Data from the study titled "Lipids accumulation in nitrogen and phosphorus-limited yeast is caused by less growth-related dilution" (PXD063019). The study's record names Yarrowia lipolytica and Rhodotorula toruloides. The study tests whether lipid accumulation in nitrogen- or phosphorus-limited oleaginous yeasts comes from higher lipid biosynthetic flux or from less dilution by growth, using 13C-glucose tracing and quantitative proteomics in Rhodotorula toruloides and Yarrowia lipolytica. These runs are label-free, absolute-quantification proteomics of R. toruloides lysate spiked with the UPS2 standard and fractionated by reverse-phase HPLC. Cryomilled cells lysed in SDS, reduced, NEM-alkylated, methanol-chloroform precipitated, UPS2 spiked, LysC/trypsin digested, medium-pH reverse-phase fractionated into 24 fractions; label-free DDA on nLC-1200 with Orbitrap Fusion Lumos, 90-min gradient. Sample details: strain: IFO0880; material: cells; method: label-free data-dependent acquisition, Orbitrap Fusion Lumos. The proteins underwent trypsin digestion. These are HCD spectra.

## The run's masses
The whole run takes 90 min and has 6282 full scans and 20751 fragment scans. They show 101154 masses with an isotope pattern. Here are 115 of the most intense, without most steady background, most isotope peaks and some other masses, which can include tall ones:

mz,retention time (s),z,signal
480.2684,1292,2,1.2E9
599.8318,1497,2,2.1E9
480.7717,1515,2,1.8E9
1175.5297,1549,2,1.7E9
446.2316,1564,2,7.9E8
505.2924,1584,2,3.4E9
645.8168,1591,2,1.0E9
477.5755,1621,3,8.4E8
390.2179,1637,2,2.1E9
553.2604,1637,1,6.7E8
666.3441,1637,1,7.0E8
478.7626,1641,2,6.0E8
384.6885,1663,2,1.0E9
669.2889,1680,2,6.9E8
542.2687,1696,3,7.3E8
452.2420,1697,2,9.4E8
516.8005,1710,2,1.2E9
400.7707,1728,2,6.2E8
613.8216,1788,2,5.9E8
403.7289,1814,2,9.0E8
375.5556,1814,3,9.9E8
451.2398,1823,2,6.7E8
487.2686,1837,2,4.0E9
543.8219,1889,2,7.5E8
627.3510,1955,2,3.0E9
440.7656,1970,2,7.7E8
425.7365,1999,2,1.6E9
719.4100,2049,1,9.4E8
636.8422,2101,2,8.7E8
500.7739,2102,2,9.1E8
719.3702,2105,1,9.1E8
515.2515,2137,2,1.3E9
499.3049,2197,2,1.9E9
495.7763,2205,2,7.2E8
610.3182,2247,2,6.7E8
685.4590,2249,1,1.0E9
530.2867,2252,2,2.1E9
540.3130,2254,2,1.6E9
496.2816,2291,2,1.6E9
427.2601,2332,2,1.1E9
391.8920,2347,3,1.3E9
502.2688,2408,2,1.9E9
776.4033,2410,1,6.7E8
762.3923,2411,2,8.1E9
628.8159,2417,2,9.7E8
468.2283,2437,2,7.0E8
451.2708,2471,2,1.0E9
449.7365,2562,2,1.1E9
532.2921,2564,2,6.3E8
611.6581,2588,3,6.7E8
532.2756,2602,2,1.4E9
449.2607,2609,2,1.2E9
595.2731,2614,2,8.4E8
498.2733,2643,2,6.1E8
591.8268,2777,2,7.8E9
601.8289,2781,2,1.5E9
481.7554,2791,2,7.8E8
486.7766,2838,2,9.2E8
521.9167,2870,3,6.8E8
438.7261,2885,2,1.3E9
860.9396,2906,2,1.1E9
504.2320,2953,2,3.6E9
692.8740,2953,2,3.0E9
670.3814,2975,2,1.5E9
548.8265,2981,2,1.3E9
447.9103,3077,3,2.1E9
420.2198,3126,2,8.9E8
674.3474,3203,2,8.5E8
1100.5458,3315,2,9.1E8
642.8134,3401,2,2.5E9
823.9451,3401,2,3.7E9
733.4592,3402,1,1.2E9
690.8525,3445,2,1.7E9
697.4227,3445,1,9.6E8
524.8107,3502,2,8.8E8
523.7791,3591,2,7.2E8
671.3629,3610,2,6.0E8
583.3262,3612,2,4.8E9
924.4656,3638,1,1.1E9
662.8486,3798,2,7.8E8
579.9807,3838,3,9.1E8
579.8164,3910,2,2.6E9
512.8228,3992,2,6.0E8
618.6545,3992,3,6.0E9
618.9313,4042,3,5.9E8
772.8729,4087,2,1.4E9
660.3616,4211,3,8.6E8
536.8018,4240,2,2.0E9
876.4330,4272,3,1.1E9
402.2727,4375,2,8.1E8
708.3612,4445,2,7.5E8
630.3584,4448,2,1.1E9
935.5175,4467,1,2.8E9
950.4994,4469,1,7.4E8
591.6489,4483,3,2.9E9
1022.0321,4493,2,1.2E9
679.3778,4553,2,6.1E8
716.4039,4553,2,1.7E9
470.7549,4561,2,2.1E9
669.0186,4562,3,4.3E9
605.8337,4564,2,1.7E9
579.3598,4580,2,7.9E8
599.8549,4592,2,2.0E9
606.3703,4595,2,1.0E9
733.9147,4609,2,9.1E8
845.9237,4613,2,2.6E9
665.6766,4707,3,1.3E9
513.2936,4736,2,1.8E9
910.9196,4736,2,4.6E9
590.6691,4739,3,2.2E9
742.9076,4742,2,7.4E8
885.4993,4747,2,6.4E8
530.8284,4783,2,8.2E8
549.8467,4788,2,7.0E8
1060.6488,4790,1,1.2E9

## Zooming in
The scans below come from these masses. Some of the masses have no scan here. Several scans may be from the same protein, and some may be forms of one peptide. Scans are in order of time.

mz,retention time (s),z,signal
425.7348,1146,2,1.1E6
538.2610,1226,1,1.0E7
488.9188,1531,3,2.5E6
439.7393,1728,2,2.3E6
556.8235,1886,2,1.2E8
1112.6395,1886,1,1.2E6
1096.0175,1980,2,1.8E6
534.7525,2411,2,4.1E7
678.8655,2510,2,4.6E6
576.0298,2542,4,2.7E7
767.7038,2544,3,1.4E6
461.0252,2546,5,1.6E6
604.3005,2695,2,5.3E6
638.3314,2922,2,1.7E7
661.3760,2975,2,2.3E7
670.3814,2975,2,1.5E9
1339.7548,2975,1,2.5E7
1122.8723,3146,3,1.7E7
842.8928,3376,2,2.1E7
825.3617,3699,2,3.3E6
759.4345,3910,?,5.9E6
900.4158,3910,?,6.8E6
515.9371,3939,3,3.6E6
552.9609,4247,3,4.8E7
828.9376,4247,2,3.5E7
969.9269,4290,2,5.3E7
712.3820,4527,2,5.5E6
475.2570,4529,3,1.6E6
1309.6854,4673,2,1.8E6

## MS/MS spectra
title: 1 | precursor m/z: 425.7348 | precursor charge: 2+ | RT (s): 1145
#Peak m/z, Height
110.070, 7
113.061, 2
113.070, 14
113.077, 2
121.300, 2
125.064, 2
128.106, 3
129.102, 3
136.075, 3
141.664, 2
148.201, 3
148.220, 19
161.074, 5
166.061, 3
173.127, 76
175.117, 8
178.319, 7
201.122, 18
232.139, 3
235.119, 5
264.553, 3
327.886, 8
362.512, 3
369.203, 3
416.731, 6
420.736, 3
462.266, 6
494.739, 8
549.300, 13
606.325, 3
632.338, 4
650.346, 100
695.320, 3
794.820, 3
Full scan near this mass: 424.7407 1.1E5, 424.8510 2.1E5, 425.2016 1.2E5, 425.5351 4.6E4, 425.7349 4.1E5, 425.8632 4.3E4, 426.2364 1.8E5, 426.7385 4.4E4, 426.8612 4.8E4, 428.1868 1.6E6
Explained peaks: 175.12 is y(1); 462.27 is y(4); 549.30 is y(5); 650.35 is y(6); 201.12 is b(2); 632.34 is y(6)-H2O; 173.13 is a(2); 416.73 is prec-H2O++
Proposed peptides:
1. TVTSSSLR (confidence 0.80)
Protein: Arf-GAP domain-containing protein (AAT19DRAFT_9902, A0A2T0A198), if the peptide is right

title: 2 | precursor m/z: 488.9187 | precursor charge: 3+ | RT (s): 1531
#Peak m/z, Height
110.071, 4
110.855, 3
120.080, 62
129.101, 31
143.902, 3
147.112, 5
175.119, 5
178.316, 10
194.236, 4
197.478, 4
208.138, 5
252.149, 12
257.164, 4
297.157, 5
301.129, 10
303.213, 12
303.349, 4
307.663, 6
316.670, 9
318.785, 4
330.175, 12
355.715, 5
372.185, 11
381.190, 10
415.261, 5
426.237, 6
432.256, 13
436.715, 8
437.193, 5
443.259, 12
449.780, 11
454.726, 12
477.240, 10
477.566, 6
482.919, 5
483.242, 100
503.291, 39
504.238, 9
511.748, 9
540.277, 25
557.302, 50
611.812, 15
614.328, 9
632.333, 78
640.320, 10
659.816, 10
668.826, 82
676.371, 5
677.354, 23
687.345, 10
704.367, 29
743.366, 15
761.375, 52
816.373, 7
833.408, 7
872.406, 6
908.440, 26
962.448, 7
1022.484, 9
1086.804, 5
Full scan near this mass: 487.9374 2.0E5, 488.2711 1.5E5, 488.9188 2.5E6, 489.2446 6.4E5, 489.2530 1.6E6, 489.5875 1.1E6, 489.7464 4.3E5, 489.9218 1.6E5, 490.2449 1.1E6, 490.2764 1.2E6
Explained peaks: 147.11 is y(1); 303.21 is y(2); 432.26 is y(3); 503.29 is y(4); 252.15 is y(4)++; 632.33 is y(5); 316.67 is y(5)++; 761.38 is y(6); 381.19 is y(6)++; 908.44 is y(7); 454.73 is y(7)++; 1022.48 is y(8); 511.75 is y(8)++; 611.81 is y(10)++; 640.32 is y(11)++; 668.83 is y(12)++; 330.18 is b(4); 443.26 is b(5); 557.30 is b(6); 704.37 is b(7); 833.41 is b(8); 962.45 is b(9); 659.82 is b(12)++; 129.10 is y(1)-H2O; 614.33 is y(5)-H2O; 307.66 is y(5)-H2O++; 743.37 is y(6)-H2O; 372.19 is y(6)-H2O++; 426.24 is b(5)-NH3; 540.28 is b(6)-NH3; 687.35 is b(7)-NH3; 676.37 is a(7); 482.92 is prec-H2O+++; 483.24 is prec-NH3+++; 120.08 is imm F
Proposed peptides:
1. KGGSINFEEAERK (confidence 0.99)
Protein: Arf-GAP domain-containing protein (AAT19DRAFT_9902, A0A2T0A198)

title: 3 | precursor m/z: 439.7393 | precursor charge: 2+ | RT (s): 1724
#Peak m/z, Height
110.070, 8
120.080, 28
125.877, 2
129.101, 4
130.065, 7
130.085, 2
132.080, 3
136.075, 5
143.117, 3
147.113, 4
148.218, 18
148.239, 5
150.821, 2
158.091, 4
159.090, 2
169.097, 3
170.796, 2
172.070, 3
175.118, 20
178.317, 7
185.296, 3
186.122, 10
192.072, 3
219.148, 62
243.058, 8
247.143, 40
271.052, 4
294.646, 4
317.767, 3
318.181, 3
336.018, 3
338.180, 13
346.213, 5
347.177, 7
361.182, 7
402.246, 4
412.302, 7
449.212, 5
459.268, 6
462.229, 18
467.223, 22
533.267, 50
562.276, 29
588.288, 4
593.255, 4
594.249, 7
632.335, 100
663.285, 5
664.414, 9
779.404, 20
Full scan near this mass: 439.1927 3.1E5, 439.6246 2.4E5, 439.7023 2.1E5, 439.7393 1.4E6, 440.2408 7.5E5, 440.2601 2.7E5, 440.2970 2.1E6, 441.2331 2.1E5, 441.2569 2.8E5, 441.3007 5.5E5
Explained peaks: 175.12 is y(1); 361.18 is y(3); 462.23 is y(4); 533.27 is y(5); 632.34 is y(6); 779.40 is y(7); 247.14 is b(2); 346.21 is b(3); 158.09 is y(1)-NH3; 219.15 is a(2); 318.18 is FVA internal; 120.08 is imm F
Proposed peptides:
1. VFVATGER (confidence 0.99)
Protein: BY PROTMAP: gi|647399997|emb|CDR45054.1| RHTO0S10e04566g1_1 [Rhodosporidium toruloides] (FGENESH: predicted gene_6.218, A0A0K3CFZ4)

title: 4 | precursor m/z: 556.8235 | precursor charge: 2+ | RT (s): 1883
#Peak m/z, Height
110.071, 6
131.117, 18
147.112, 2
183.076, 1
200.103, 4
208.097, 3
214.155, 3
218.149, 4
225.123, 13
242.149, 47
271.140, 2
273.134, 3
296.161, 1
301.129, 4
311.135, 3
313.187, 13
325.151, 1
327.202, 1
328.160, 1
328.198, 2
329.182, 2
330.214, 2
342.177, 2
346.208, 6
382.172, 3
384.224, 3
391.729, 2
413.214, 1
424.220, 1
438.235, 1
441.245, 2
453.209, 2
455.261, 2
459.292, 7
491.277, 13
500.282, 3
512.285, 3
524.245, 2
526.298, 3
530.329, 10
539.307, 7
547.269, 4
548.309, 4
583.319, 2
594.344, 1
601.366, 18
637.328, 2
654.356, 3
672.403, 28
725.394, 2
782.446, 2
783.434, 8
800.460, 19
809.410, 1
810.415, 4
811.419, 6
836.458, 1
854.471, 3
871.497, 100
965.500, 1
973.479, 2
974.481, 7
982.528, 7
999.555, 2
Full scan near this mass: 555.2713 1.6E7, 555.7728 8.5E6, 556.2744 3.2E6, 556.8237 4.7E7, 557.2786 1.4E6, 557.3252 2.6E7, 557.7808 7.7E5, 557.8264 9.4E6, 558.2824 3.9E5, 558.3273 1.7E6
Explained peaks: 147.11 is y(1); 218.15 is y(2); 346.21 is y(3); 459.29 is y(4); 530.33 is y(5); 601.37 is y(6); 672.40 is y(7); 800.46 is y(8); 871.50 is y(9); 999.56 is y(10); 500.28 is y(10)++; 242.15 is b(2); 313.19 is b(3); 441.25 is b(4); 512.29 is b(5); 583.32 is b(6); 654.36 is b(7); 328.20 is y(3)-H2O; 329.18 is y(3)-NH3; 783.43 is y(8)-NH3; 854.47 is y(9)-NH3; 982.53 is y(10)-NH3; 225.12 is b(2)-NH3; 296.16 is b(3)-NH3; 424.22 is b(4)-NH3; 637.33 is b(7)-NH3; 214.16 is a(2); 548.31 is prec-NH3++; 200.10 is QA internal; 271.14 is AQA internal; 327.20 is AAAL internal; 328.16 is QAQ internal; 342.18 is AQAA internal; 384.22 is AALQ internal
Proposed peptides:
1. LQAQAAALQAK (confidence 0.99)
Protein: Arf-GAP domain-containing protein (AAT19DRAFT_9902, A0A2T0A198)

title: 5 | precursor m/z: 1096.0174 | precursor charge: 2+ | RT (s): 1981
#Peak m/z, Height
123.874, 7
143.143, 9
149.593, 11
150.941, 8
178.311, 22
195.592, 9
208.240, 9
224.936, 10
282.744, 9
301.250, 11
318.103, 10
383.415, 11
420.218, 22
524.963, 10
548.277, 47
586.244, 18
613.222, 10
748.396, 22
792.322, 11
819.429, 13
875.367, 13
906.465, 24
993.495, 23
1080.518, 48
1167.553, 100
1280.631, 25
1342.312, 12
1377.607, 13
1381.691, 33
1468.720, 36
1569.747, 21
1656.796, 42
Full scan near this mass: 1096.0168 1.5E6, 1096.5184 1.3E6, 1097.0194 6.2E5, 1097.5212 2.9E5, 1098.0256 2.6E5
Explained peaks: 420.22 is y(4); 548.28 is y(6); 748.40 is y(8); 819.43 is y(9); 906.47 is y(10); 993.50 is y(11); 1080.52 is y(12); 1167.55 is y(13); 1280.63 is y(14); 1381.69 is y(15); 1468.72 is y(16); 1569.75 is y(17); 1656.80 is y(18); 792.32 is b(9)-H2O
Proposed peptides:
1. TTSSSASTSTLSSSSATVGASSAR (confidence 0.99)
Protein: Arf-GAP domain-containing protein (AAT19DRAFT_9902, A0A2T0A198)

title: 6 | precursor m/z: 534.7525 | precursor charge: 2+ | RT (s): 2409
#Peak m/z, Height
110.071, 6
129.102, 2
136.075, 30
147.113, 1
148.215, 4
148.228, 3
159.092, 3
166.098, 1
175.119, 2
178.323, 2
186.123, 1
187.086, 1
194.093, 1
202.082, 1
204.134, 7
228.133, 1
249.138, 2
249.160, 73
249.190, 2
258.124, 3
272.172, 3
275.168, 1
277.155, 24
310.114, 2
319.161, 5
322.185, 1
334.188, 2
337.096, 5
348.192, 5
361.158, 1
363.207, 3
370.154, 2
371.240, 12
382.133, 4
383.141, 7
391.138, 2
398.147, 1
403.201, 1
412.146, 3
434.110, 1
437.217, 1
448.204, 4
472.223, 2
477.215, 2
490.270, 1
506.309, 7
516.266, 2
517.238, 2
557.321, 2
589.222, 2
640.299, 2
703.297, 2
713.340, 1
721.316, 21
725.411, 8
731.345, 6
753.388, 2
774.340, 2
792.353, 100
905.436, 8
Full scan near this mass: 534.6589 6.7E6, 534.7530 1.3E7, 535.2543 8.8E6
Explained peaks: 147.11 is y(1); 204.13 is y(2); 319.16 is y(3); 448.20 is y(4); 721.32 is y(6); 361.16 is y(6)++; 792.35 is y(7); 905.44 is y(8); 277.16 is b(2); 348.19 is b(3); 129.10 is y(1)-H2O; 186.12 is y(2)-H2O; 774.34 is y(7)-H2O; 516.27 is b(4)-H2O; 249.16 is a(2); 258.12 is AW internal; 136.08 is imm Y; 159.09 is imm W
Proposed peptides:
1. YIAWSEDGK (confidence 0.99)
Protein: BY PROTMAP: gi|472586274|gb|EMS23802.1| heat shock transcription factor [Rhodosporidium toruloides NP11] gi|647397640|emb|CDR40844.1| RHTO0S05e07866g1_1 [Rhodosporidium toruloides] (FGENESH: predicted gene_12.184, A0A0K3CMF8)

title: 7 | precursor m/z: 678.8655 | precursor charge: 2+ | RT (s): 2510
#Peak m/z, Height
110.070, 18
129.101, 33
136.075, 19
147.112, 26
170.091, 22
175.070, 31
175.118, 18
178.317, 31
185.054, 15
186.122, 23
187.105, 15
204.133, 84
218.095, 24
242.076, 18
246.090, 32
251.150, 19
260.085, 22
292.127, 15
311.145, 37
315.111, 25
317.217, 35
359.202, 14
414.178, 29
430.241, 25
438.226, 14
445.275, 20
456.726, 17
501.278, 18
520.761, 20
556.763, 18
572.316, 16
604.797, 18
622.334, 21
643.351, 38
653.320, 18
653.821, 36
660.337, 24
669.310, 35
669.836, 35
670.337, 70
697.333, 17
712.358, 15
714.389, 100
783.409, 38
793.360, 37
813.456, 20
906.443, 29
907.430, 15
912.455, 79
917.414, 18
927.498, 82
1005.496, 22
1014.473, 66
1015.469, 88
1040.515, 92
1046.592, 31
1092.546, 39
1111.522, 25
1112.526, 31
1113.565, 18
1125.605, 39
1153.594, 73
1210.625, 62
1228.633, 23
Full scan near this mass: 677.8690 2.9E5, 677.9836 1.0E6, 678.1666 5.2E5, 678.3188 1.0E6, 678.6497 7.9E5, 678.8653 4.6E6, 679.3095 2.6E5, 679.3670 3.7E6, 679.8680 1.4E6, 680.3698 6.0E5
Explained peaks: 175.12 is y(1); 359.20 is y(3); 430.24 is y(4); 501.28 is y(5); 572.32 is y(6); 813.46 is y(9); 643.35 is b(7); 714.39 is b(8); 927.50 is b(11)
Proposed peptides:
1. GSVSVNVAAAAAPSR (confidence 0.95)
Protein: BY PROTMAP: gi|472586274|gb|EMS23802.1| heat shock transcription factor [Rhodosporidium toruloides NP11] gi|647397640|emb|CDR40844.1| RHTO0S05e07866g1_1 [Rhodosporidium toruloides] (FGENESH: predicted gene_12.184, A0A0K3CMF8)

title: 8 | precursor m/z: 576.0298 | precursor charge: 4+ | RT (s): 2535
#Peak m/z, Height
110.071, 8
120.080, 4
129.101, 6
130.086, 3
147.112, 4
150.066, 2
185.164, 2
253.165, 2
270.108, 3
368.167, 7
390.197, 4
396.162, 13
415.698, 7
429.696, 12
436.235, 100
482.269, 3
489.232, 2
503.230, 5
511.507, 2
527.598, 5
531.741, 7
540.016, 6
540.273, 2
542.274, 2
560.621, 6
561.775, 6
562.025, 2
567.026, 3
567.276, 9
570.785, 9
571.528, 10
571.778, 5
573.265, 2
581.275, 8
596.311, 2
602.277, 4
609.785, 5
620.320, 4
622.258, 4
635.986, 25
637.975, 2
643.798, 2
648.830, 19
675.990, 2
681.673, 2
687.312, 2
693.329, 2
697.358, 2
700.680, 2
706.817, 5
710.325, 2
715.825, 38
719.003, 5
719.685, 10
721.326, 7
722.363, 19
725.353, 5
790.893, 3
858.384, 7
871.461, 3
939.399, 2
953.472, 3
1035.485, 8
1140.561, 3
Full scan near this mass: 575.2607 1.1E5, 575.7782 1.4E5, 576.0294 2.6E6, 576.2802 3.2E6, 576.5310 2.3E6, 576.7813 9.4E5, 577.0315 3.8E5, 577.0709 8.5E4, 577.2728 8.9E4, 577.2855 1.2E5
Explained peaks: 147.11 is y(1); 390.20 is y(3); 602.28 is y(5); 871.46 is y(7); 436.24 is y(7)++; 542.27 is y(9)++; 1140.56 is y(10); 570.79 is y(10)++; 620.32 is y(11)++; 648.83 is y(12)++; 722.36 is y(13)++; 790.89 is y(14)++; 527.60 is y(14)+++; 560.62 is y(15)+++; 953.47 is y(17)++; 635.99 is y(17)+++; 681.67 is y(18)+++; 700.68 is y(19)+++; 719.69 is y(20)+++; 540.02 is y(20)++++; 396.16 is b(5); 622.26 is b(7); 721.33 is b(8); 858.38 is b(9); 429.70 is b(9)++; 503.23 is b(10)++; 531.74 is b(11)++; 581.28 is b(12)++; 609.79 is b(13)++; 715.83 is b(15)++; 567.28 is b(17)+++; 637.98 is b(19)+++; 675.99 is b(20)+++; 719.00 is b(21)+++; 129.10 is y(1)-H2O; 130.09 is y(1)-NH3; 561.78 is y(10)-H2O++; 706.82 is b(15)-H2O++; 368.17 is a(5); 693.33 is a(8); 571.53 is prec-H2O++++; 571.78 is prec-NH3++++; 270.11 is GPD internal; 482.27 is PDIR internal; 110.07 is imm H; 120.08 is imm F
Proposed peptides:
1. GSGGHPEVHFGVGPDIRPDNEK (confidence 0.99)
Protein: DNA-directed RNA polymerase subunit beta (FGENESH: predicted gene_2.542, A0A0K3CA30)

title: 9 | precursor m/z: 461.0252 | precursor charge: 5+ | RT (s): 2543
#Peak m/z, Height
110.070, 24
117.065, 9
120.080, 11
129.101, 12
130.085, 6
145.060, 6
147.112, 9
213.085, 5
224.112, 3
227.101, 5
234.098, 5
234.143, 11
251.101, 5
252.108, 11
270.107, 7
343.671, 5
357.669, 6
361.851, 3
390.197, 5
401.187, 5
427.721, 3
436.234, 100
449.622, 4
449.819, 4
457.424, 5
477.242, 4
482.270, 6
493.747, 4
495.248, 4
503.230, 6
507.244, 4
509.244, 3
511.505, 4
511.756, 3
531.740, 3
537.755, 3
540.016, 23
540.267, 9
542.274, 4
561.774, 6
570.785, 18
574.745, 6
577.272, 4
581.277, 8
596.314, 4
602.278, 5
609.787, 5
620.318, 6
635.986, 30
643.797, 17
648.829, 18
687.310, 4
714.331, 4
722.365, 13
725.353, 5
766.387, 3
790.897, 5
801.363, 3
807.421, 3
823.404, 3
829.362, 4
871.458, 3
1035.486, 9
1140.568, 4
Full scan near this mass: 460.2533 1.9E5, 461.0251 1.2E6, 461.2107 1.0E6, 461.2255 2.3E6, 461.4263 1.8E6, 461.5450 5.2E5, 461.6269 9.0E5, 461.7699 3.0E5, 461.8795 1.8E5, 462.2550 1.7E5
Same neutral mass as scan 8, in a different charge state and at about the same time. Recurring here: scan 8's y(9)++, y(10), y(10)++, y(11)++, y(12)++, y(13)++, y(14)++ and y(17)+++.
Explained peaks: 147.11 is y(1); 390.20 is y(3); 602.28 is y(5); 871.46 is y(7); 436.23 is y(7)++; 493.75 is y(8)++; 542.27 is y(9)++; 361.85 is y(9)+++; 1140.57 is y(10); 570.79 is y(10)++; 620.32 is y(11)++; 648.83 is y(12)++; 722.37 is y(13)++; 790.90 is y(14)++; 635.99 is y(17)+++; 449.62 is y(21)^5; 145.06 is b(2); 503.23 is b(10)++; 531.74 is b(11)++; 581.28 is b(12)++; 609.79 is b(13)++; 129.10 is y(1)-H2O; 130.09 is y(1)-NH3; 427.72 is y(7)-NH3++; 561.77 is y(10)-H2O++; 117.07 is a(2); 457.42 is prec-H2O^5; 213.09 is PD internal; 227.10 is PE internal; 252.11 is GGH internal; 270.11 is GPD internal; 482.27 is PDIR internal; 110.07 is imm H; 120.08 is imm F; 449.82 is y(21)^5 13C
Proposed peptides:
1. GSGGHPEVHFGVGPDIRPDNEK (confidence 0.99)
Protein: DNA-directed RNA polymerase subunit beta (FGENESH: predicted gene_2.542, A0A0K3CA30)

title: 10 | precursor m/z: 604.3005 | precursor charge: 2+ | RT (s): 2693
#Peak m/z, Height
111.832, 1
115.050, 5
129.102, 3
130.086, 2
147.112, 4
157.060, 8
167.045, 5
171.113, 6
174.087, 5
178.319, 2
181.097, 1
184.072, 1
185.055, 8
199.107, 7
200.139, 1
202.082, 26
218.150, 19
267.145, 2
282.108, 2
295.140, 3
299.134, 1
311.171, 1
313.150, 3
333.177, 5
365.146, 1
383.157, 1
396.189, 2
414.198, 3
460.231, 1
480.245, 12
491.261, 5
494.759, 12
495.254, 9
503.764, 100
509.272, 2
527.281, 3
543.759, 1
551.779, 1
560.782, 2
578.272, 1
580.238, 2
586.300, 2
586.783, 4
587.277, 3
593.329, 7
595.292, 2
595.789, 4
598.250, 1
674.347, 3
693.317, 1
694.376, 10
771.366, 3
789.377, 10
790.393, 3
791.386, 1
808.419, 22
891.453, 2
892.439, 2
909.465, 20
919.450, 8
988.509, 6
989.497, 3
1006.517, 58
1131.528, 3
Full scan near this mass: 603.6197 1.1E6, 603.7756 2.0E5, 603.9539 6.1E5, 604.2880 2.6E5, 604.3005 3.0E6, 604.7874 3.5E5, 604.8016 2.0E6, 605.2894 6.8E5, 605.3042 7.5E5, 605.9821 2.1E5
Explained peaks: 147.11 is y(1); 218.15 is y(2); 333.18 is y(3); 480.25 is y(4); 593.33 is y(5); 694.38 is y(6); 808.42 is y(7); 909.47 is y(8); 1006.52 is y(9); 503.76 is y(9)++; 560.78 is y(10)++; 202.08 is b(2); 299.13 is b(3); 129.10 is y(1)-H2O; 130.09 is y(1)-NH3; 200.14 is y(2)-H2O; 791.39 is y(7)-NH3; 891.45 is y(8)-H2O; 892.44 is y(8)-NH3; 988.51 is y(9)-H2O; 989.50 is y(9)-NH3; 494.76 is y(9)-H2O++; 495.25 is y(9)-NH3++; 551.78 is y(10)-H2O++; 184.07 is b(2)-H2O; 185.06 is b(2)-NH3; 282.11 is b(3)-NH3; 383.16 is b(4)-NH3; 598.25 is b(6)-NH3; 174.09 is a(2); 595.29 is prec-H2O++; 595.79 is prec-NH3++; 171.11 is PT-CO internal; 181.10 is PT-H2O internal; 199.11 is PT internal; 295.14 is NPT-H2O internal; 313.15 is NPT internal; 414.20 is PTNT internal; 527.28 is PTNTI internal; 674.35 is PTNTIF internal
Proposed peptides:
1. SNPTNTIFDAK (confidence 0.99)
Protein: non-chaperonin molecular chaperone ATPase (FGENESH: predicted gene_1.540, A0A0K3C4V2)

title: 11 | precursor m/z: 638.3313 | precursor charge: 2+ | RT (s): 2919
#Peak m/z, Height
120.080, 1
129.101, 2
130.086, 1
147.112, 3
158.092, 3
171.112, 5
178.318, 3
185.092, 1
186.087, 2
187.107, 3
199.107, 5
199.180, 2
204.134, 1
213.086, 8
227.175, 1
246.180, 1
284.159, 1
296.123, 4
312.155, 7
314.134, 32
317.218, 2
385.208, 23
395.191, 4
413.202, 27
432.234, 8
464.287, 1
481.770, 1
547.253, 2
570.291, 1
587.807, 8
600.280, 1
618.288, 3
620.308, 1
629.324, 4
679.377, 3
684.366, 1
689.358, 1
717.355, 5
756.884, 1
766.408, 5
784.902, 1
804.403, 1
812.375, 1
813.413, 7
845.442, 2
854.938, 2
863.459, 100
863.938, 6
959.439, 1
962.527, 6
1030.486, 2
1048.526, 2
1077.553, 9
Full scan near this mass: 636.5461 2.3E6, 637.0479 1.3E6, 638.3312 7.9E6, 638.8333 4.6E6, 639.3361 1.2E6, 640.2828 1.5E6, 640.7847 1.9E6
Explained peaks: 147.11 is y(1); 246.18 is y(2); 317.22 is y(3); 464.29 is y(4); 679.38 is y(7); 766.41 is y(8); 863.46 is y(9); 432.23 is y(9)++; 962.53 is y(10); 481.77 is y(10)++; 1077.55 is y(11); 587.81 is y(12)++; 199.11 is b(2); 314.13 is b(3); 413.20 is b(4); 812.38 is b(9); 959.44 is b(10); 1030.49 is b(11); 129.10 is y(1)-H2O; 130.09 is y(1)-NH3; 845.44 is y(9)-H2O; 296.12 is b(3)-H2O; 395.19 is b(4)-H2O; 171.11 is a(2); 385.21 is a(4); 629.32 is prec-H2O++; 185.09 is PS internal; 213.09 is PD internal; 284.16 is VPS internal; 312.16 is PDV internal; 547.25 is PSGSAF internal; 120.08 is imm F
Proposed peptides:
1. TPDVPSGSAFAVK (confidence 0.99)
Protein: VASt domain-containing protein (FGENESH: predicted gene_8.201, A0A0K3CJ17)

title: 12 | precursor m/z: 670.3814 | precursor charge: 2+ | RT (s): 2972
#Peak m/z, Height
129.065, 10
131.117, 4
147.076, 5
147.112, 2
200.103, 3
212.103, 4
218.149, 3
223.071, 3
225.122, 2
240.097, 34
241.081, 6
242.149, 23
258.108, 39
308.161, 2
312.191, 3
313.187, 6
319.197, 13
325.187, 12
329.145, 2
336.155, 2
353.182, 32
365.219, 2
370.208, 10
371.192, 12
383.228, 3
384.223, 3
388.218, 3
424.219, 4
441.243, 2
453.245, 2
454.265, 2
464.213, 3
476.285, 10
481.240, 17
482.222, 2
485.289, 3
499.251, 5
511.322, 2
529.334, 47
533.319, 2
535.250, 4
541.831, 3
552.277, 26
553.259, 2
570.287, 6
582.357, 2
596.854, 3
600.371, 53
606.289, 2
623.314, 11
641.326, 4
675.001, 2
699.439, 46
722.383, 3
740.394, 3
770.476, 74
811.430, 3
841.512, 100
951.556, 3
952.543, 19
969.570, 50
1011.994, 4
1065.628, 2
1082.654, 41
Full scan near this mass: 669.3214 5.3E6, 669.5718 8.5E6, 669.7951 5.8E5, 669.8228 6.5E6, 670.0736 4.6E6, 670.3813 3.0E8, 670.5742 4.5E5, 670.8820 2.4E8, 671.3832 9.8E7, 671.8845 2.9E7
Explained peaks: 147.11 is y(1); 218.15 is y(2); 319.20 is y(3); 529.33 is y(5); 600.37 is y(6); 699.44 is y(7); 770.48 is y(8); 841.51 is y(9); 969.57 is y(10); 485.29 is y(10)++; 1082.65 is y(11); 541.83 is y(11)++; 258.11 is b(2); 371.19 is b(3); 499.25 is b(4); 570.29 is b(5); 641.33 is b(6); 740.39 is b(7); 811.43 is b(8); 511.32 is y(5)-H2O; 582.36 is y(6)-H2O; 951.56 is y(10)-H2O; 952.54 is y(10)-NH3; 476.29 is y(10)-H2O++; 1065.63 is y(11)-NH3; 533.32 is y(11)-NH3++; 596.85 is y(12)-H2O++; 240.10 is b(2)-H2O; 241.08 is b(2)-NH3; 353.18 is b(3)-H2O; 481.24 is b(4)-H2O; 482.22 is b(4)-NH3; 552.28 is b(5)-H2O; 553.26 is b(5)-NH3; 623.31 is b(6)-H2O; 722.38 is b(7)-H2O; 200.10 is QA internal; 242.15 is QL internal; 312.19 is PIT internal; 313.19 is LQA internal; 370.21 is QLQ internal; 383.23 is APIT internal; 384.22 is LQAA internal; 441.24 is QLQA internal
Proposed peptides:
1. EQLQAAVAPITAK (confidence 0.99)
Protein: non-chaperonin molecular chaperone ATPase (FGENESH: predicted gene_1.540, A0A0K3C4V2)

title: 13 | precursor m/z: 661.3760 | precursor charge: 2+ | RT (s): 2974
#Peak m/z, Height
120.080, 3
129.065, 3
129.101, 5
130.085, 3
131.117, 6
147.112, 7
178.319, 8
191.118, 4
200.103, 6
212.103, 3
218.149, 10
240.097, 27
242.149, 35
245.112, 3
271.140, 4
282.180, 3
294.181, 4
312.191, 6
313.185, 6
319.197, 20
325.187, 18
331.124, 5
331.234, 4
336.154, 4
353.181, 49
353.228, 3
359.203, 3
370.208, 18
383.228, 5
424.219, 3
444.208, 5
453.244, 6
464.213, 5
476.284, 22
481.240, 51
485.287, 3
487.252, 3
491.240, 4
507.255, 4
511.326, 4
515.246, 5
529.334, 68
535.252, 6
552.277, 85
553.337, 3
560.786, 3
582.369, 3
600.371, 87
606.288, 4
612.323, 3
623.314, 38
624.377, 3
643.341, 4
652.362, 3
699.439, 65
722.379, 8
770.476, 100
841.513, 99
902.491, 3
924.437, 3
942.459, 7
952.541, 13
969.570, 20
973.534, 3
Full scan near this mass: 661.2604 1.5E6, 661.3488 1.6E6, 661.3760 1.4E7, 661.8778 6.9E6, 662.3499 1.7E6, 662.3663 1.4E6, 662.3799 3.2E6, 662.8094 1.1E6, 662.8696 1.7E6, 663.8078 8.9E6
Relative to scan 12, this peptide measures about 18.01 Da lighter. The peaks in common include scan 12's y(3), y(5), y(6), y(7), y(8), y(9), y(10) and y(10)++. Shifted by that mass: scan 12's b(2) to 240.10, b(3) to 353.18, b(4) to 481.24, b(5) to 552.28, b(6) to 623.31.
Explained peaks: 147.11 is y(1); 218.15 is y(2); 319.20 is y(3); 529.33 is y(5); 600.37 is y(6); 699.44 is y(7); 770.48 is y(8); 841.51 is y(9); 969.57 is y(10); 485.29 is y(10)++; 240.10 is b(2); 353.18 is b(3); 481.24 is b(4); 552.28 is b(5); 623.31 is b(6); 722.38 is b(7); 129.10 is y(1)-H2O; 130.09 is y(1)-NH3; 511.33 is y(5)-H2O; 952.54 is y(10)-NH3; 476.28 is y(10)-H2O++; 336.15 is b(3)-NH3; 464.21 is b(4)-NH3; 535.25 is b(5)-NH3; 606.29 is b(6)-NH3; 212.10 is a(2); 325.19 is a(3); 453.24 is a(4); 200.10 is QA internal; 242.15 is QL internal; 271.14 is QAA internal; 282.18 is API internal; 294.18 is PIT-H2O internal; 312.19 is PIT internal; 313.19 is LQA internal; 370.21 is QLQ internal; 383.23 is APIT internal
Proposed peptides:
1. [Glu->pyro-Glu]-EQLQAAVAPITAK (confidence 0.75)
Protein: non-chaperonin molecular chaperone ATPase (FGENESH: predicted gene_1.540, A0A0K3C4V2), if the peptide is right

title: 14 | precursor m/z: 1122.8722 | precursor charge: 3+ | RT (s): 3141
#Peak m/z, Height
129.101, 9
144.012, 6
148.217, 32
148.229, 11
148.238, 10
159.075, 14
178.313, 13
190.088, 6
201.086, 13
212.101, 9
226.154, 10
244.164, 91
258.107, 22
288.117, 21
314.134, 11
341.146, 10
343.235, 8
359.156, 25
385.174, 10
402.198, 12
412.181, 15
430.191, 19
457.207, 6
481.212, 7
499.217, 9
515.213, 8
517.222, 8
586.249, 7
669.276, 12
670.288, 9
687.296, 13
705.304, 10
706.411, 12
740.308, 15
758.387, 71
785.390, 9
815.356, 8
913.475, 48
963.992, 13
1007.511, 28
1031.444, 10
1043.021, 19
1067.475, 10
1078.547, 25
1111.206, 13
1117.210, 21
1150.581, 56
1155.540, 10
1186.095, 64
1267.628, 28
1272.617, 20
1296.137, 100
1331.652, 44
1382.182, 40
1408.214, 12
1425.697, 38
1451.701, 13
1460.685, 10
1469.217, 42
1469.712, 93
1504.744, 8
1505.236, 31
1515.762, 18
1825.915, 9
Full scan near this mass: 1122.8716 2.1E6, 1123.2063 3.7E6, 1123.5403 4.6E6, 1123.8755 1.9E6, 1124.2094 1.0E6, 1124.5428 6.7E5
Explained peaks: 244.16 is y(2); 343.24 is y(3); 706.41 is y(6); 1515.76 is y(14); 758.39 is y(14)++; 1825.92 is y(17); 913.48 is y(17)++; 963.99 is y(18)++; 1007.51 is y(19)++; 1043.02 is y(20)++; 1078.55 is y(21)++; 1150.58 is y(23)++; 1186.10 is y(24)++; 1267.63 is y(25)++; 1296.14 is y(26)++; 1331.65 is y(27)++; 1382.18 is y(28)++; 1425.70 is y(29)++; 1469.22 is y(30)++; 1504.74 is y(31)++; 159.08 is b(2); 288.12 is b(3); 359.16 is b(4); 430.19 is b(5); 517.22 is b(6); 705.30 is b(8); 1067.48 is b(12); 129.10 is y(1)-H2O; 226.15 is y(2)-H2O; 1460.69 is y(30)-NH3++; 341.15 is b(4)-H2O; 412.18 is b(5)-H2O; 499.22 is b(6)-H2O; 586.25 is b(7)-H2O; 687.30 is b(8)-H2O; 815.36 is b(10)-H2O; 402.20 is a(5); 1117.21 is prec-NH3+++; 201.09 is EA internal; 212.10 is PN internal; 258.11 is GEA internal; 1469.71 is y(30)++ 13C
Proposed peptides:
1. TGEAASSTAGYAGSAASTPNVPGGPTREDYVTVPK (confidence 0.99)
Protein: BY PROTMAP: gi|472586274|gb|EMS23802.1| heat shock transcription factor [Rhodosporidium toruloides NP11] gi|647397640|emb|CDR40844.1| RHTO0S05e07866g1_1 [Rhodosporidium toruloides] (FGENESH: predicted gene_12.184, A0A0K3CMF8)

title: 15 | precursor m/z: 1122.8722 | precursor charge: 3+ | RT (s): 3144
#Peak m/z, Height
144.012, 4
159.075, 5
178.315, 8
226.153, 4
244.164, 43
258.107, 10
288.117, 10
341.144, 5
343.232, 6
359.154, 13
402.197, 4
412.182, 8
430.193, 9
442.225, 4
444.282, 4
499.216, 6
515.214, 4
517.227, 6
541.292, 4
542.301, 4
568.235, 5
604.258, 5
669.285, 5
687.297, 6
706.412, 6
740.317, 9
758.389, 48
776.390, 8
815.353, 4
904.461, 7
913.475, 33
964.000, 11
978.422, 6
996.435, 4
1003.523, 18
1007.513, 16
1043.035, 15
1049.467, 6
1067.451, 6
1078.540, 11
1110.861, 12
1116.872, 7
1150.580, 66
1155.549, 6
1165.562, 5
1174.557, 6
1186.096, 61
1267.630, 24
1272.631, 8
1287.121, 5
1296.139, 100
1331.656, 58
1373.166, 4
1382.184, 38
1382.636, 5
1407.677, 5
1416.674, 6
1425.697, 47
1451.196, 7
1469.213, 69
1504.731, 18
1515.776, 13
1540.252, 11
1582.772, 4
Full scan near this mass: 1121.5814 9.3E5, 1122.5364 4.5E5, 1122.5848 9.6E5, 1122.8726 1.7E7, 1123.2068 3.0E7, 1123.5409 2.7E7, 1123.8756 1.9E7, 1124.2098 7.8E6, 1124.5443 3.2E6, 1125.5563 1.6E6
Same precursor as scan 14 and at about the same time. Shared peaks include that scan's y(24)++, y(25)++, y(26)++, y(27)++, y(28)++, y(29)++, y(30)++ and y(31)++.
Explained peaks: 244.16 is y(2); 343.23 is y(3); 444.28 is y(4); 706.41 is y(6); 1515.78 is y(14); 758.39 is y(14)++; 913.48 is y(17)++; 964.00 is y(18)++; 1007.51 is y(19)++; 1043.04 is y(20)++; 1078.54 is y(21)++; 1150.58 is y(23)++; 1186.10 is y(24)++; 1267.63 is y(25)++; 1296.14 is y(26)++; 1331.66 is y(27)++; 1382.18 is y(28)++; 1425.70 is y(29)++; 1469.21 is y(30)++; 1504.73 is y(31)++; 1540.25 is y(32)++; 159.08 is b(2); 288.12 is b(3); 359.15 is b(4); 430.19 is b(5); 517.23 is b(6); 604.26 is b(7); 996.44 is b(11); 1067.45 is b(12); 226.15 is y(2)-H2O; 904.46 is y(17)-H2O++; 1287.12 is y(26)-H2O++; 1373.17 is y(28)-H2O++; 1416.67 is y(29)-H2O++; 341.14 is b(4)-H2O; 412.18 is b(5)-H2O; 499.22 is b(6)-H2O; 687.30 is b(8)-H2O; 815.35 is b(10)-H2O; 978.42 is b(11)-H2O; 402.20 is a(5); 1116.87 is prec-H2O+++; 258.11 is GEA internal
Proposed peptides:
1. TGEAASSTAGYAGSAASTPNVPGGPTREDYVTVPK (confidence 0.99)
Protein: BY PROTMAP: gi|472586274|gb|EMS23802.1| heat shock transcription factor [Rhodosporidium toruloides NP11] gi|647397640|emb|CDR40844.1| RHTO0S05e07866g1_1 [Rhodosporidium toruloides] (FGENESH: predicted gene_12.184, A0A0K3CMF8)

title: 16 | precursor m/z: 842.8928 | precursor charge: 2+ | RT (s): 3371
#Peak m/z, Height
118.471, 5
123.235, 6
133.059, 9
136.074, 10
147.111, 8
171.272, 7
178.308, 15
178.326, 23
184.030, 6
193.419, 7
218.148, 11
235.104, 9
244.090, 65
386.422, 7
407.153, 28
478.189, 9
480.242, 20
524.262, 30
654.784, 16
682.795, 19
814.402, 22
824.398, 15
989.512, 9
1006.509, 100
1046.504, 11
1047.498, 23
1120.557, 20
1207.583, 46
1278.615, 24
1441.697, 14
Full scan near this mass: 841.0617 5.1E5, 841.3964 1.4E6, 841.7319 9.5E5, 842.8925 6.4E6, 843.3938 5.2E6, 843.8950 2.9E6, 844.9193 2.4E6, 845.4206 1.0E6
Against scan 10, this peptide measures about 477.18 Da heavier. Shared peaks include scan 10's y(1), y(2), y(4) and y(9).
Explained peaks: 147.11 is y(1); 218.15 is y(2); 480.24 is y(4); 1006.51 is y(9); 1120.56 is y(10); 1207.58 is y(11); 1278.62 is y(12); 1441.70 is y(13); 244.09 is b(2); 407.15 is b(3); 478.19 is b(4); 235.10 is YA internal; 136.07 is imm Y
Proposed peptides:
1. N[Deamidated]QYASNPTNTIFDAK (confidence 0.60)
2. NQ[Deamidated]YASNPTNTIFDAK (confidence 0.40)
Same sequence; the site is what is uncertain.
Protein: non-chaperonin molecular chaperone ATPase (FGENESH: predicted gene_1.540, A0A0K3C4V2)

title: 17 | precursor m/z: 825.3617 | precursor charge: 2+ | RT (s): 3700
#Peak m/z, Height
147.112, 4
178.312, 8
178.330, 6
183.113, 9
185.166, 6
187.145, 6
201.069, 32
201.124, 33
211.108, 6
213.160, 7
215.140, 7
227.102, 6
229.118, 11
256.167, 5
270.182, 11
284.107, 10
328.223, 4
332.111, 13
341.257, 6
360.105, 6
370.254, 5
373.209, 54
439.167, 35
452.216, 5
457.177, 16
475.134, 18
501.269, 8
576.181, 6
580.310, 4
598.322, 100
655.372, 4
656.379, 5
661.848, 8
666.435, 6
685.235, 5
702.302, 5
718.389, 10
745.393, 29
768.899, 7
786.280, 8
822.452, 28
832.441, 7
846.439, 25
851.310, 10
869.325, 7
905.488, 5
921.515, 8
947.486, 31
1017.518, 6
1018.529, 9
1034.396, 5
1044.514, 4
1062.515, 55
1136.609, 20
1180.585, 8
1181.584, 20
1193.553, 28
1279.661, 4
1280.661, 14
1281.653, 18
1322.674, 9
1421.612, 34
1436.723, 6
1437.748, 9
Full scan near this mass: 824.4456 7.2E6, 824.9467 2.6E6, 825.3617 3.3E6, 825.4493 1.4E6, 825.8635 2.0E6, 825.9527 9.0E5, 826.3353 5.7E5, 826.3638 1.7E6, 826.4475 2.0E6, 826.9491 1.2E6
Explained peaks: 147.11 is y(1); 373.21 is y(3); 501.27 is y(5); 598.32 is y(6); 745.39 is y(7); 846.44 is y(8); 947.49 is y(9); 1062.52 is y(10); 1193.55 is y(11); 1421.61 is y(12); 229.12 is b(2); 457.18 is b(3); 580.31 is y(6)-H2O; 702.30 is y(12)-H2O++; 211.11 is b(2)-H2O; 439.17 is b(3)-H2O; 685.24 is b(5)-H2O; 786.28 is b(6)-H2O; 1034.40 is b(8)-H2O; 201.12 is a(2); 227.10 is PE internal; 332.11 is C[Nethylmaleimide]M-CO internal; 360.11 is C[Nethylmaleimide]M internal; 452.22 is PGAPE internal; 475.13 is C[Nethylmaleimide]MD internal; 576.18 is C[Nethylmaleimide]MDT internal
Proposed peptides:
1. EVC[Nethylmaleimide]MDTTFPGAPEK (confidence 0.99)
Protein: VASt domain-containing protein (FGENESH: predicted gene_8.201, A0A0K3CJ17)

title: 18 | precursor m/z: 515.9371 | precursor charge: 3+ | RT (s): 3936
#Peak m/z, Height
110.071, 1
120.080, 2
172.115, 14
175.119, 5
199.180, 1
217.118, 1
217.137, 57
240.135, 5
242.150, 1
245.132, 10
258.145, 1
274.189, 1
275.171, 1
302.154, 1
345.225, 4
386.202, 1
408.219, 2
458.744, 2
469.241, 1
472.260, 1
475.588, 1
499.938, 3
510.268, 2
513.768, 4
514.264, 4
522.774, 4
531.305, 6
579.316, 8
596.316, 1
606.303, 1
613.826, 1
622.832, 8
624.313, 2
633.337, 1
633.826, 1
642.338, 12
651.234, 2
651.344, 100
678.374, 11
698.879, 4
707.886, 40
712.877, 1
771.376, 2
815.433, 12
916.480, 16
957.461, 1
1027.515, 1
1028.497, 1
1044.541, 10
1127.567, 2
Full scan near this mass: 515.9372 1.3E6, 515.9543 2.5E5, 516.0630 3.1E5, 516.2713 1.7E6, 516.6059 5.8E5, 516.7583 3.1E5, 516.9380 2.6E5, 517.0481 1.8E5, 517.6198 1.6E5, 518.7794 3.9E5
Explained peaks: 175.12 is y(1); 274.19 is y(2); 345.23 is y(3); 531.31 is y(4); 678.37 is y(5); 815.43 is y(6); 408.22 is y(6)++; 916.48 is y(7); 458.74 is y(7)++; 1044.54 is y(8); 522.77 is y(8)++; 579.32 is y(9)++; 622.83 is y(10)++; 651.34 is y(11)++; 707.89 is y(12)++; 472.26 is y(12)+++; 245.13 is b(2); 302.15 is b(3); 1027.52 is y(8)-NH3; 513.77 is y(8)-H2O++; 514.26 is y(8)-NH3++; 613.83 is y(10)-H2O++; 642.34 is y(11)-H2O++; 698.88 is y(12)-H2O++; 217.14 is a(2); 510.27 is prec-NH3+++; 240.14 is LGS-H2O internal; 242.15 is IQ internal; 258.15 is LGS internal; 386.20 is GSIQ internal; 110.07 is imm H; 120.08 is imm F
Proposed peptides:
1. MLGSIQTHFWAVR (confidence 0.99)
Protein: Autophagy-related protein 3 (AAT19DRAFT_12968, A0A2T0AD59)

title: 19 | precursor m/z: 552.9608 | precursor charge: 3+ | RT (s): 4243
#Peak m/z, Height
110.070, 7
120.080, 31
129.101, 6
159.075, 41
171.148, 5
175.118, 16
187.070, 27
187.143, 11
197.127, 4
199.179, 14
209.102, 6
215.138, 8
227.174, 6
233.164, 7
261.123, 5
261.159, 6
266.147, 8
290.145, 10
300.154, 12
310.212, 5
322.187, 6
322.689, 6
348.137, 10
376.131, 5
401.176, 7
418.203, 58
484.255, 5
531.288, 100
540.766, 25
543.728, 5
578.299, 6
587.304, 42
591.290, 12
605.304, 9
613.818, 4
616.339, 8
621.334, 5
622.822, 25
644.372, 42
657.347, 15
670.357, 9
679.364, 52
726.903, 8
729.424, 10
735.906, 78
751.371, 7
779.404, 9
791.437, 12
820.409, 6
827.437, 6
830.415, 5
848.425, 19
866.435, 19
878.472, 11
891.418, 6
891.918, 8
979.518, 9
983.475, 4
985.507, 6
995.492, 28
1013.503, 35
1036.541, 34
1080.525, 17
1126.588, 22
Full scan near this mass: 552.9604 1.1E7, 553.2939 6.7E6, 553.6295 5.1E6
Explained peaks: 175.12 is y(1); 290.15 is y(2); 418.20 is y(3); 531.29 is y(4); 266.15 is y(4)++; 644.37 is y(5); 322.69 is y(5)++; 791.44 is y(6); 878.47 is y(7); 979.52 is y(8); 1036.54 is y(9); 587.30 is y(10)++; 622.82 is y(11)++; 679.36 is y(12)++; 735.91 is y(13)++; 187.07 is b(2); 300.15 is b(3); 621.33 is b(6); 779.40 is b(8); 866.44 is b(9); 1013.50 is b(10); 1126.59 is b(11); 401.18 is y(3)-NH3; 578.30 is y(10)-H2O++; 613.82 is y(11)-H2O++; 670.36 is y(12)-H2O++; 726.90 is y(13)-H2O++; 848.43 is b(9)-H2O; 995.49 is b(10)-H2O; 159.08 is a(2); 985.51 is a(10); 199.18 is LL-CO internal; 209.10 is AH internal; 227.17 is LL internal; 233.16 is FL-CO internal; 261.16 is FL internal; 322.19 is LAH internal; 110.07 is imm H; 120.08 is imm F
Proposed peptides:
1. DALLAHGTSFLLQDR (confidence 0.99)
Protein: DNA-directed RNA polymerase subunit beta (FGENESH: predicted gene_2.542, A0A0K3CA30)

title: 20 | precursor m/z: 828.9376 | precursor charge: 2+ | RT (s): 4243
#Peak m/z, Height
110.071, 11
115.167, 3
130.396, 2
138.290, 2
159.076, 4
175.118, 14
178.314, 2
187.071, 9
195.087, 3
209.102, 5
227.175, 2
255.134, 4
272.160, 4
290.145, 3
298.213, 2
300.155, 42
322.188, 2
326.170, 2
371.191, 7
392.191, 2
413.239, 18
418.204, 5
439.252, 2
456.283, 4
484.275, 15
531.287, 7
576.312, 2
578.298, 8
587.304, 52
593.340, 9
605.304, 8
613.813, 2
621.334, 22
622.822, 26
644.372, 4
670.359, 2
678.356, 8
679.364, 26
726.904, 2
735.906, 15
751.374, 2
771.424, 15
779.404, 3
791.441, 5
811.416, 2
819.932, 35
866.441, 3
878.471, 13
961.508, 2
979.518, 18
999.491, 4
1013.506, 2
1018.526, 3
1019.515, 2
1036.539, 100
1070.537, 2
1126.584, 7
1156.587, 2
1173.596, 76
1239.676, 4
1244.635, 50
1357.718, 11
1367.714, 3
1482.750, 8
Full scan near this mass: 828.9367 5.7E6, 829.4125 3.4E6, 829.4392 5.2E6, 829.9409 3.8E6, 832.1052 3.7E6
The same neutral mass as scan 19, at another charge and at about the same time. Shared peaks include scan 19's y(6), y(7), y(8), y(9), y(10)++, y(11)++, y(12)++ and y(13)++.
Explained peaks: 175.12 is y(1); 290.15 is y(2); 418.20 is y(3); 531.29 is y(4); 644.37 is y(5); 791.44 is y(6); 878.47 is y(7); 979.52 is y(8); 1036.54 is y(9); 1173.60 is y(10); 587.30 is y(10)++; 1244.64 is y(11); 622.82 is y(11)++; 1357.72 is y(12); 679.36 is y(12)++; 735.91 is y(13)++; 771.42 is y(14)++; 187.07 is b(2); 300.16 is b(3); 413.24 is b(4); 484.28 is b(5); 621.33 is b(6); 678.36 is b(7); 779.40 is b(8); 866.44 is b(9); 1013.51 is b(10); 1126.58 is b(11); 1239.68 is b(12); 1482.75 is b(14); 961.51 is y(8)-H2O; 1018.53 is y(9)-H2O; 1019.52 is y(9)-NH3; 578.30 is y(10)-H2O++; 613.81 is y(11)-H2O++; 670.36 is y(12)-H2O++; 726.90 is y(13)-H2O++; 159.08 is a(2); 272.16 is a(3); 456.28 is a(5); 593.34 is a(6); 819.93 is prec-H2O++; 195.09 is HG internal; 209.10 is AH internal; 227.18 is LL internal; 298.21 is ALL internal; 322.19 is LAH internal; 110.07 is imm H
Proposed peptides:
1. DALLAHGTSFLLQDR (confidence 0.99)
Protein: DNA-directed RNA polymerase subunit beta (FGENESH: predicted gene_2.542, A0A0K3CA30)

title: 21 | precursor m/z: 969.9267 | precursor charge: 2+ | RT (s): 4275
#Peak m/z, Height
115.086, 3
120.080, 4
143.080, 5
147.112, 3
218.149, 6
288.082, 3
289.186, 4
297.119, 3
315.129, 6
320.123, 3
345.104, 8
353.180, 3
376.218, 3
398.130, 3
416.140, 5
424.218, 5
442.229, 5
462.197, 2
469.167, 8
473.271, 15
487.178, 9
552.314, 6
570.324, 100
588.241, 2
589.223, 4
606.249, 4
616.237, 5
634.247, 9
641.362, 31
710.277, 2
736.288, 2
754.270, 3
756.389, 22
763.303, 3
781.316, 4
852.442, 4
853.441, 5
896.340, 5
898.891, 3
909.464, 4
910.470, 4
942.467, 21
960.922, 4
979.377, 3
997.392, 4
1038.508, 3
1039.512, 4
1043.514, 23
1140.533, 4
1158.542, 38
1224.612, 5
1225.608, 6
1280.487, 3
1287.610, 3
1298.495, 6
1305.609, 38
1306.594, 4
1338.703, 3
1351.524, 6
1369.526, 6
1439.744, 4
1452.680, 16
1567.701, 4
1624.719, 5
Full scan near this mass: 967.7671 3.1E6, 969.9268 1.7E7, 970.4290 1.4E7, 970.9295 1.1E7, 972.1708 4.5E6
Explained peaks: 147.11 is y(1); 218.15 is y(2); 289.19 is y(3); 376.22 is y(4); 473.27 is y(5); 570.32 is y(6); 641.36 is y(7); 756.39 is y(8); 942.47 is y(9); 1043.51 is y(10); 1158.54 is y(11); 1305.61 is y(12); 1452.68 is y(13); 1567.70 is y(14); 1624.72 is y(15); 898.89 is y(17)++; 143.08 is b(2); 315.13 is b(4); 487.18 is b(6); 634.25 is b(7); 781.32 is b(8); 896.34 is b(9); 997.39 is b(10); 1298.50 is b(12); 1369.53 is b(13); 552.31 is y(6)-H2O; 1140.53 is y(11)-H2O; 1287.61 is y(12)-H2O; 297.12 is b(4)-H2O; 469.17 is b(6)-H2O; 616.24 is b(7)-H2O; 763.30 is b(8)-H2O; 979.38 is b(10)-H2O; 1280.49 is b(12)-H2O; 1351.52 is b(13)-H2O; 115.09 is a(2); 606.25 is a(7); 960.92 is prec-H2O++; 288.08 is DGD internal; 320.12 is GDF internal; 345.10 is GDGD internal; 353.18 is APPS internal; 424.22 is PPSAA internal; 120.08 is imm F
Proposed peptides:
1. AAGDGDFFDTWDAPPSAAK (confidence 0.99)
Protein: Arf-GAP domain-containing protein (AAT19DRAFT_9902, A0A2T0A198)
Apparently also in the isolation window: GETIVTLSVEGPPPAIDDK/2 at m/z 969.51, with 852.44 is y(8); 909.46 is y(9); 1038.51 is y(10); 1224.61 is y(12)

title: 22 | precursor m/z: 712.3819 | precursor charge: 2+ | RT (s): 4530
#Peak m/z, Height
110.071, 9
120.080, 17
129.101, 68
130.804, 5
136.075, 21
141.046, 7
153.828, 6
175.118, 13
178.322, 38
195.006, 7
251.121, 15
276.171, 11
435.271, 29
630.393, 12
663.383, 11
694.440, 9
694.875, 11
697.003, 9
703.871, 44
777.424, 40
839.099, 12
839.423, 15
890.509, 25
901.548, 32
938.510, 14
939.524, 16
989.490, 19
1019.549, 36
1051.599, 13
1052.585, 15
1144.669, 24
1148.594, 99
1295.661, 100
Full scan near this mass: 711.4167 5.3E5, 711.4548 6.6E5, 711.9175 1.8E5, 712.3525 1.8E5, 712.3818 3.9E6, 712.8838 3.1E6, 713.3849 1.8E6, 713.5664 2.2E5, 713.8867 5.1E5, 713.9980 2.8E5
Explained peaks: 175.12 is y(1); 435.27 is y(3); 663.38 is y(5); 777.42 is y(6); 890.51 is y(7); 1019.55 is y(8); 1148.59 is y(9); 1295.66 is y(10); 276.17 is b(2); 989.49 is b(8); 703.87 is prec-NH3++; 120.08 is imm F
Proposed peptides:
1. KFEELNLDLFR (confidence 0.99)
Protein: non-chaperonin molecular chaperone ATPase (FGENESH: predicted gene_1.540, A0A0K3C4V2)

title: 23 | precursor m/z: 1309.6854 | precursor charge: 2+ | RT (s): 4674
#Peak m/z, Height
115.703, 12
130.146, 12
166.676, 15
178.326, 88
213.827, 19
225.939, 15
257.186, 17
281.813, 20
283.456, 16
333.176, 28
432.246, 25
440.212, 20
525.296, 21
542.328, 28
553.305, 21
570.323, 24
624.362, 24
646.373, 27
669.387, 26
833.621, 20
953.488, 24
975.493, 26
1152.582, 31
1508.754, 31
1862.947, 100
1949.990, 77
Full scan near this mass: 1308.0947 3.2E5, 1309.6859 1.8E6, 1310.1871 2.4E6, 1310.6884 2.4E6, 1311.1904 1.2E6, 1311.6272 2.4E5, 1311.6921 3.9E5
Explained peaks: 333.18 is y(3); 432.25 is y(4); 646.37 is y(6); 953.49 is y(9); 1152.58 is y(11); 1508.75 is y(14); 1862.95 is y(18); 1949.99 is y(19); 975.49 is y(19)++; 570.32 is b(6); 669.39 is b(7); 440.21 is b(5)-NH3; 553.31 is b(6)-NH3; 542.33 is a(6)
Proposed peptides:
1. LATGNLVSPSGLDLQQASGYTIVGEK (confidence 0.90)
Protein: DNA-directed RNA polymerase subunit beta (FGENESH: predicted gene_2.542, A0A0K3CA30)

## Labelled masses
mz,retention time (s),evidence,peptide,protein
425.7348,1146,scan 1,TVTSSSLR (uncertain),"Arf-GAP domain-containing protein (A0A2T0A198), if the peptide is right"
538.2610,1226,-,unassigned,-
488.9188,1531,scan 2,KGGSINFEEAERK,Arf-GAP domain-containing protein (A0A2T0A198)
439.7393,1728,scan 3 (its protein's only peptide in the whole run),VFVATGER,BY PROTMAP: gi|647399997|emb|CDR45054.1| RHTO0S10e04566g1_1 [Rhodosporidium toruloides] (A0A0K3CFZ4) (rests on one peptide)
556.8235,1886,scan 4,LQAQAAALQAK,Arf-GAP domain-containing protein (A0A2T0A198)
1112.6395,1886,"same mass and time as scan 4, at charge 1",LQAQAAALQAK,Arf-GAP domain-containing protein (A0A2T0A198)
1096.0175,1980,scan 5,TTSSSASTSTLSSSSATVGASSAR,Arf-GAP domain-containing protein (A0A2T0A198)
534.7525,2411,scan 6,YIAWSEDGK,BY PROTMAP: gi|472586274|gb|EMS23802.1| heat shock transcription factor [Rhodosporidium toruloides NP11] gi|647397640|emb|CDR40844.1| RHTO0S05e07866g1_1 [Rhodosporidium toruloides] (A0A0K3CMF8)
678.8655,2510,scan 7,GSVSVNVAAAAAPSR,BY PROTMAP: gi|472586274|gb|EMS23802.1| heat shock transcription factor [Rhodosporidium toruloides NP11] gi|647397640|emb|CDR40844.1| RHTO0S05e07866g1_1 [Rhodosporidium toruloides] (A0A0K3CMF8)
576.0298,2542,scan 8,GSGGHPEVHFGVGPDIRPDNEK,DNA-directed RNA polymerase subunit beta (A0A0K3CA30)
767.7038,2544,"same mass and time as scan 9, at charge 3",GSGGHPEVHFGVGPDIRPDNEK,DNA-directed RNA polymerase subunit beta (A0A0K3CA30)
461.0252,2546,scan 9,GSGGHPEVHFGVGPDIRPDNEK,DNA-directed RNA polymerase subunit beta (A0A0K3CA30)
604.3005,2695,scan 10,SNPTNTIFDAK,non-chaperonin molecular chaperone ATPase (A0A0K3C4V2)
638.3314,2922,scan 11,TPDVPSGSAFAVK,VASt domain-containing protein (A0A0K3CJ17)
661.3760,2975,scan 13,[Glu->pyro-Glu]-EQLQAAVAPITAK (uncertain),"non-chaperonin molecular chaperone ATPase (A0A0K3C4V2), if the peptide is right"
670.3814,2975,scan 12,EQLQAAVAPITAK,non-chaperonin molecular chaperone ATPase (A0A0K3C4V2)
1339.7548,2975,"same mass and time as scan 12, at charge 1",EQLQAAVAPITAK,non-chaperonin molecular chaperone ATPase (A0A0K3C4V2)
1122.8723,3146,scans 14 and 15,TGEAASSTAGYAGSAASTPNVPGGPTREDYVTVPK,BY PROTMAP: gi|472586274|gb|EMS23802.1| heat shock transcription factor [Rhodosporidium toruloides NP11] gi|647397640|emb|CDR40844.1| RHTO0S05e07866g1_1 [Rhodosporidium toruloides] (A0A0K3CMF8)
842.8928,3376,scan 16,N[Deamidated]QYASNPTNTIFDAK (site uncertain),non-chaperonin molecular chaperone ATPase (A0A0K3C4V2)
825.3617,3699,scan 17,EVC[Nethylmaleimide]MDTTFPGAPEK,VASt domain-containing protein (A0A0K3CJ17)
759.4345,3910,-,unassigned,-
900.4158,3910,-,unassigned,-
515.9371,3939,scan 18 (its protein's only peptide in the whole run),MLGSIQTHFWAVR,Autophagy-related protein 3 (A0A2T0AD59) (rests on one peptide)
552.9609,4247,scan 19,DALLAHGTSFLLQDR,DNA-directed RNA polymerase subunit beta (A0A0K3CA30)
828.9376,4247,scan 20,DALLAHGTSFLLQDR,DNA-directed RNA polymerase subunit beta (A0A0K3CA30)
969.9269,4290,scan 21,AAGDGDFFDTWDAPPSAAK,Arf-GAP domain-containing protein (A0A2T0A198)
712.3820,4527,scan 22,KFEELNLDLFR,non-chaperonin molecular chaperone ATPase (A0A0K3C4V2)
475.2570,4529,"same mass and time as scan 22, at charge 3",KFEELNLDLFR,non-chaperonin molecular chaperone ATPase (A0A0K3C4V2)
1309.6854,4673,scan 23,LATGNLVSPSGLDLQQASGYTIVGEK,DNA-directed RNA polymerase subunit beta (A0A0K3CA30)

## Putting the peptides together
- Scans 2, 4, 5 and 21: 4 peptides of Arf-GAP domain-containing protein (AAT19DRAFT_9902, A0A2T0A198). These scans cover residues 151-169, 234-257, 269-281 and 330-340 of its 510 residues. Scan 1 may belong here too.
- Scans 6, 7, 14 and 15: 3 peptides of BY PROTMAP: gi|472586274|gb|EMS23802.1| heat shock transcription factor [Rhodosporidium toruloides NP11] gi|647397640|emb|CDR40844.1| RHTO0S05e07866g1_1 [Rhodosporidium toruloides] (FGENESH: predicted gene_12.184, A0A0K3CMF8). These scans cover residues 123-131, 229-243 and 268-302 of its 638 residues.
- Scans 8, 9, 19, 20 and 23: 3 peptides of DNA-directed RNA polymerase subunit beta (FGENESH: predicted gene_2.542, A0A0K3CA30). These scans cover residues 480-505, 833-854 and 1094-1108 of its 1235 residues.
- Scans 10, 12, 16 and 22: 4 peptides of non-chaperonin molecular chaperone ATPase (FGENESH: predicted gene_1.540, A0A0K3C4V2). These scans cover residues 84-98, 329-339 and 625-637 of its 658 residues. Scan 13 may belong here too.
- Scans 11 and 17: 2 peptides of VASt domain-containing protein (FGENESH: predicted gene_8.201, A0A0K3CJ17). These scans cover residues 706-719 and 802-814 of its 1100 residues.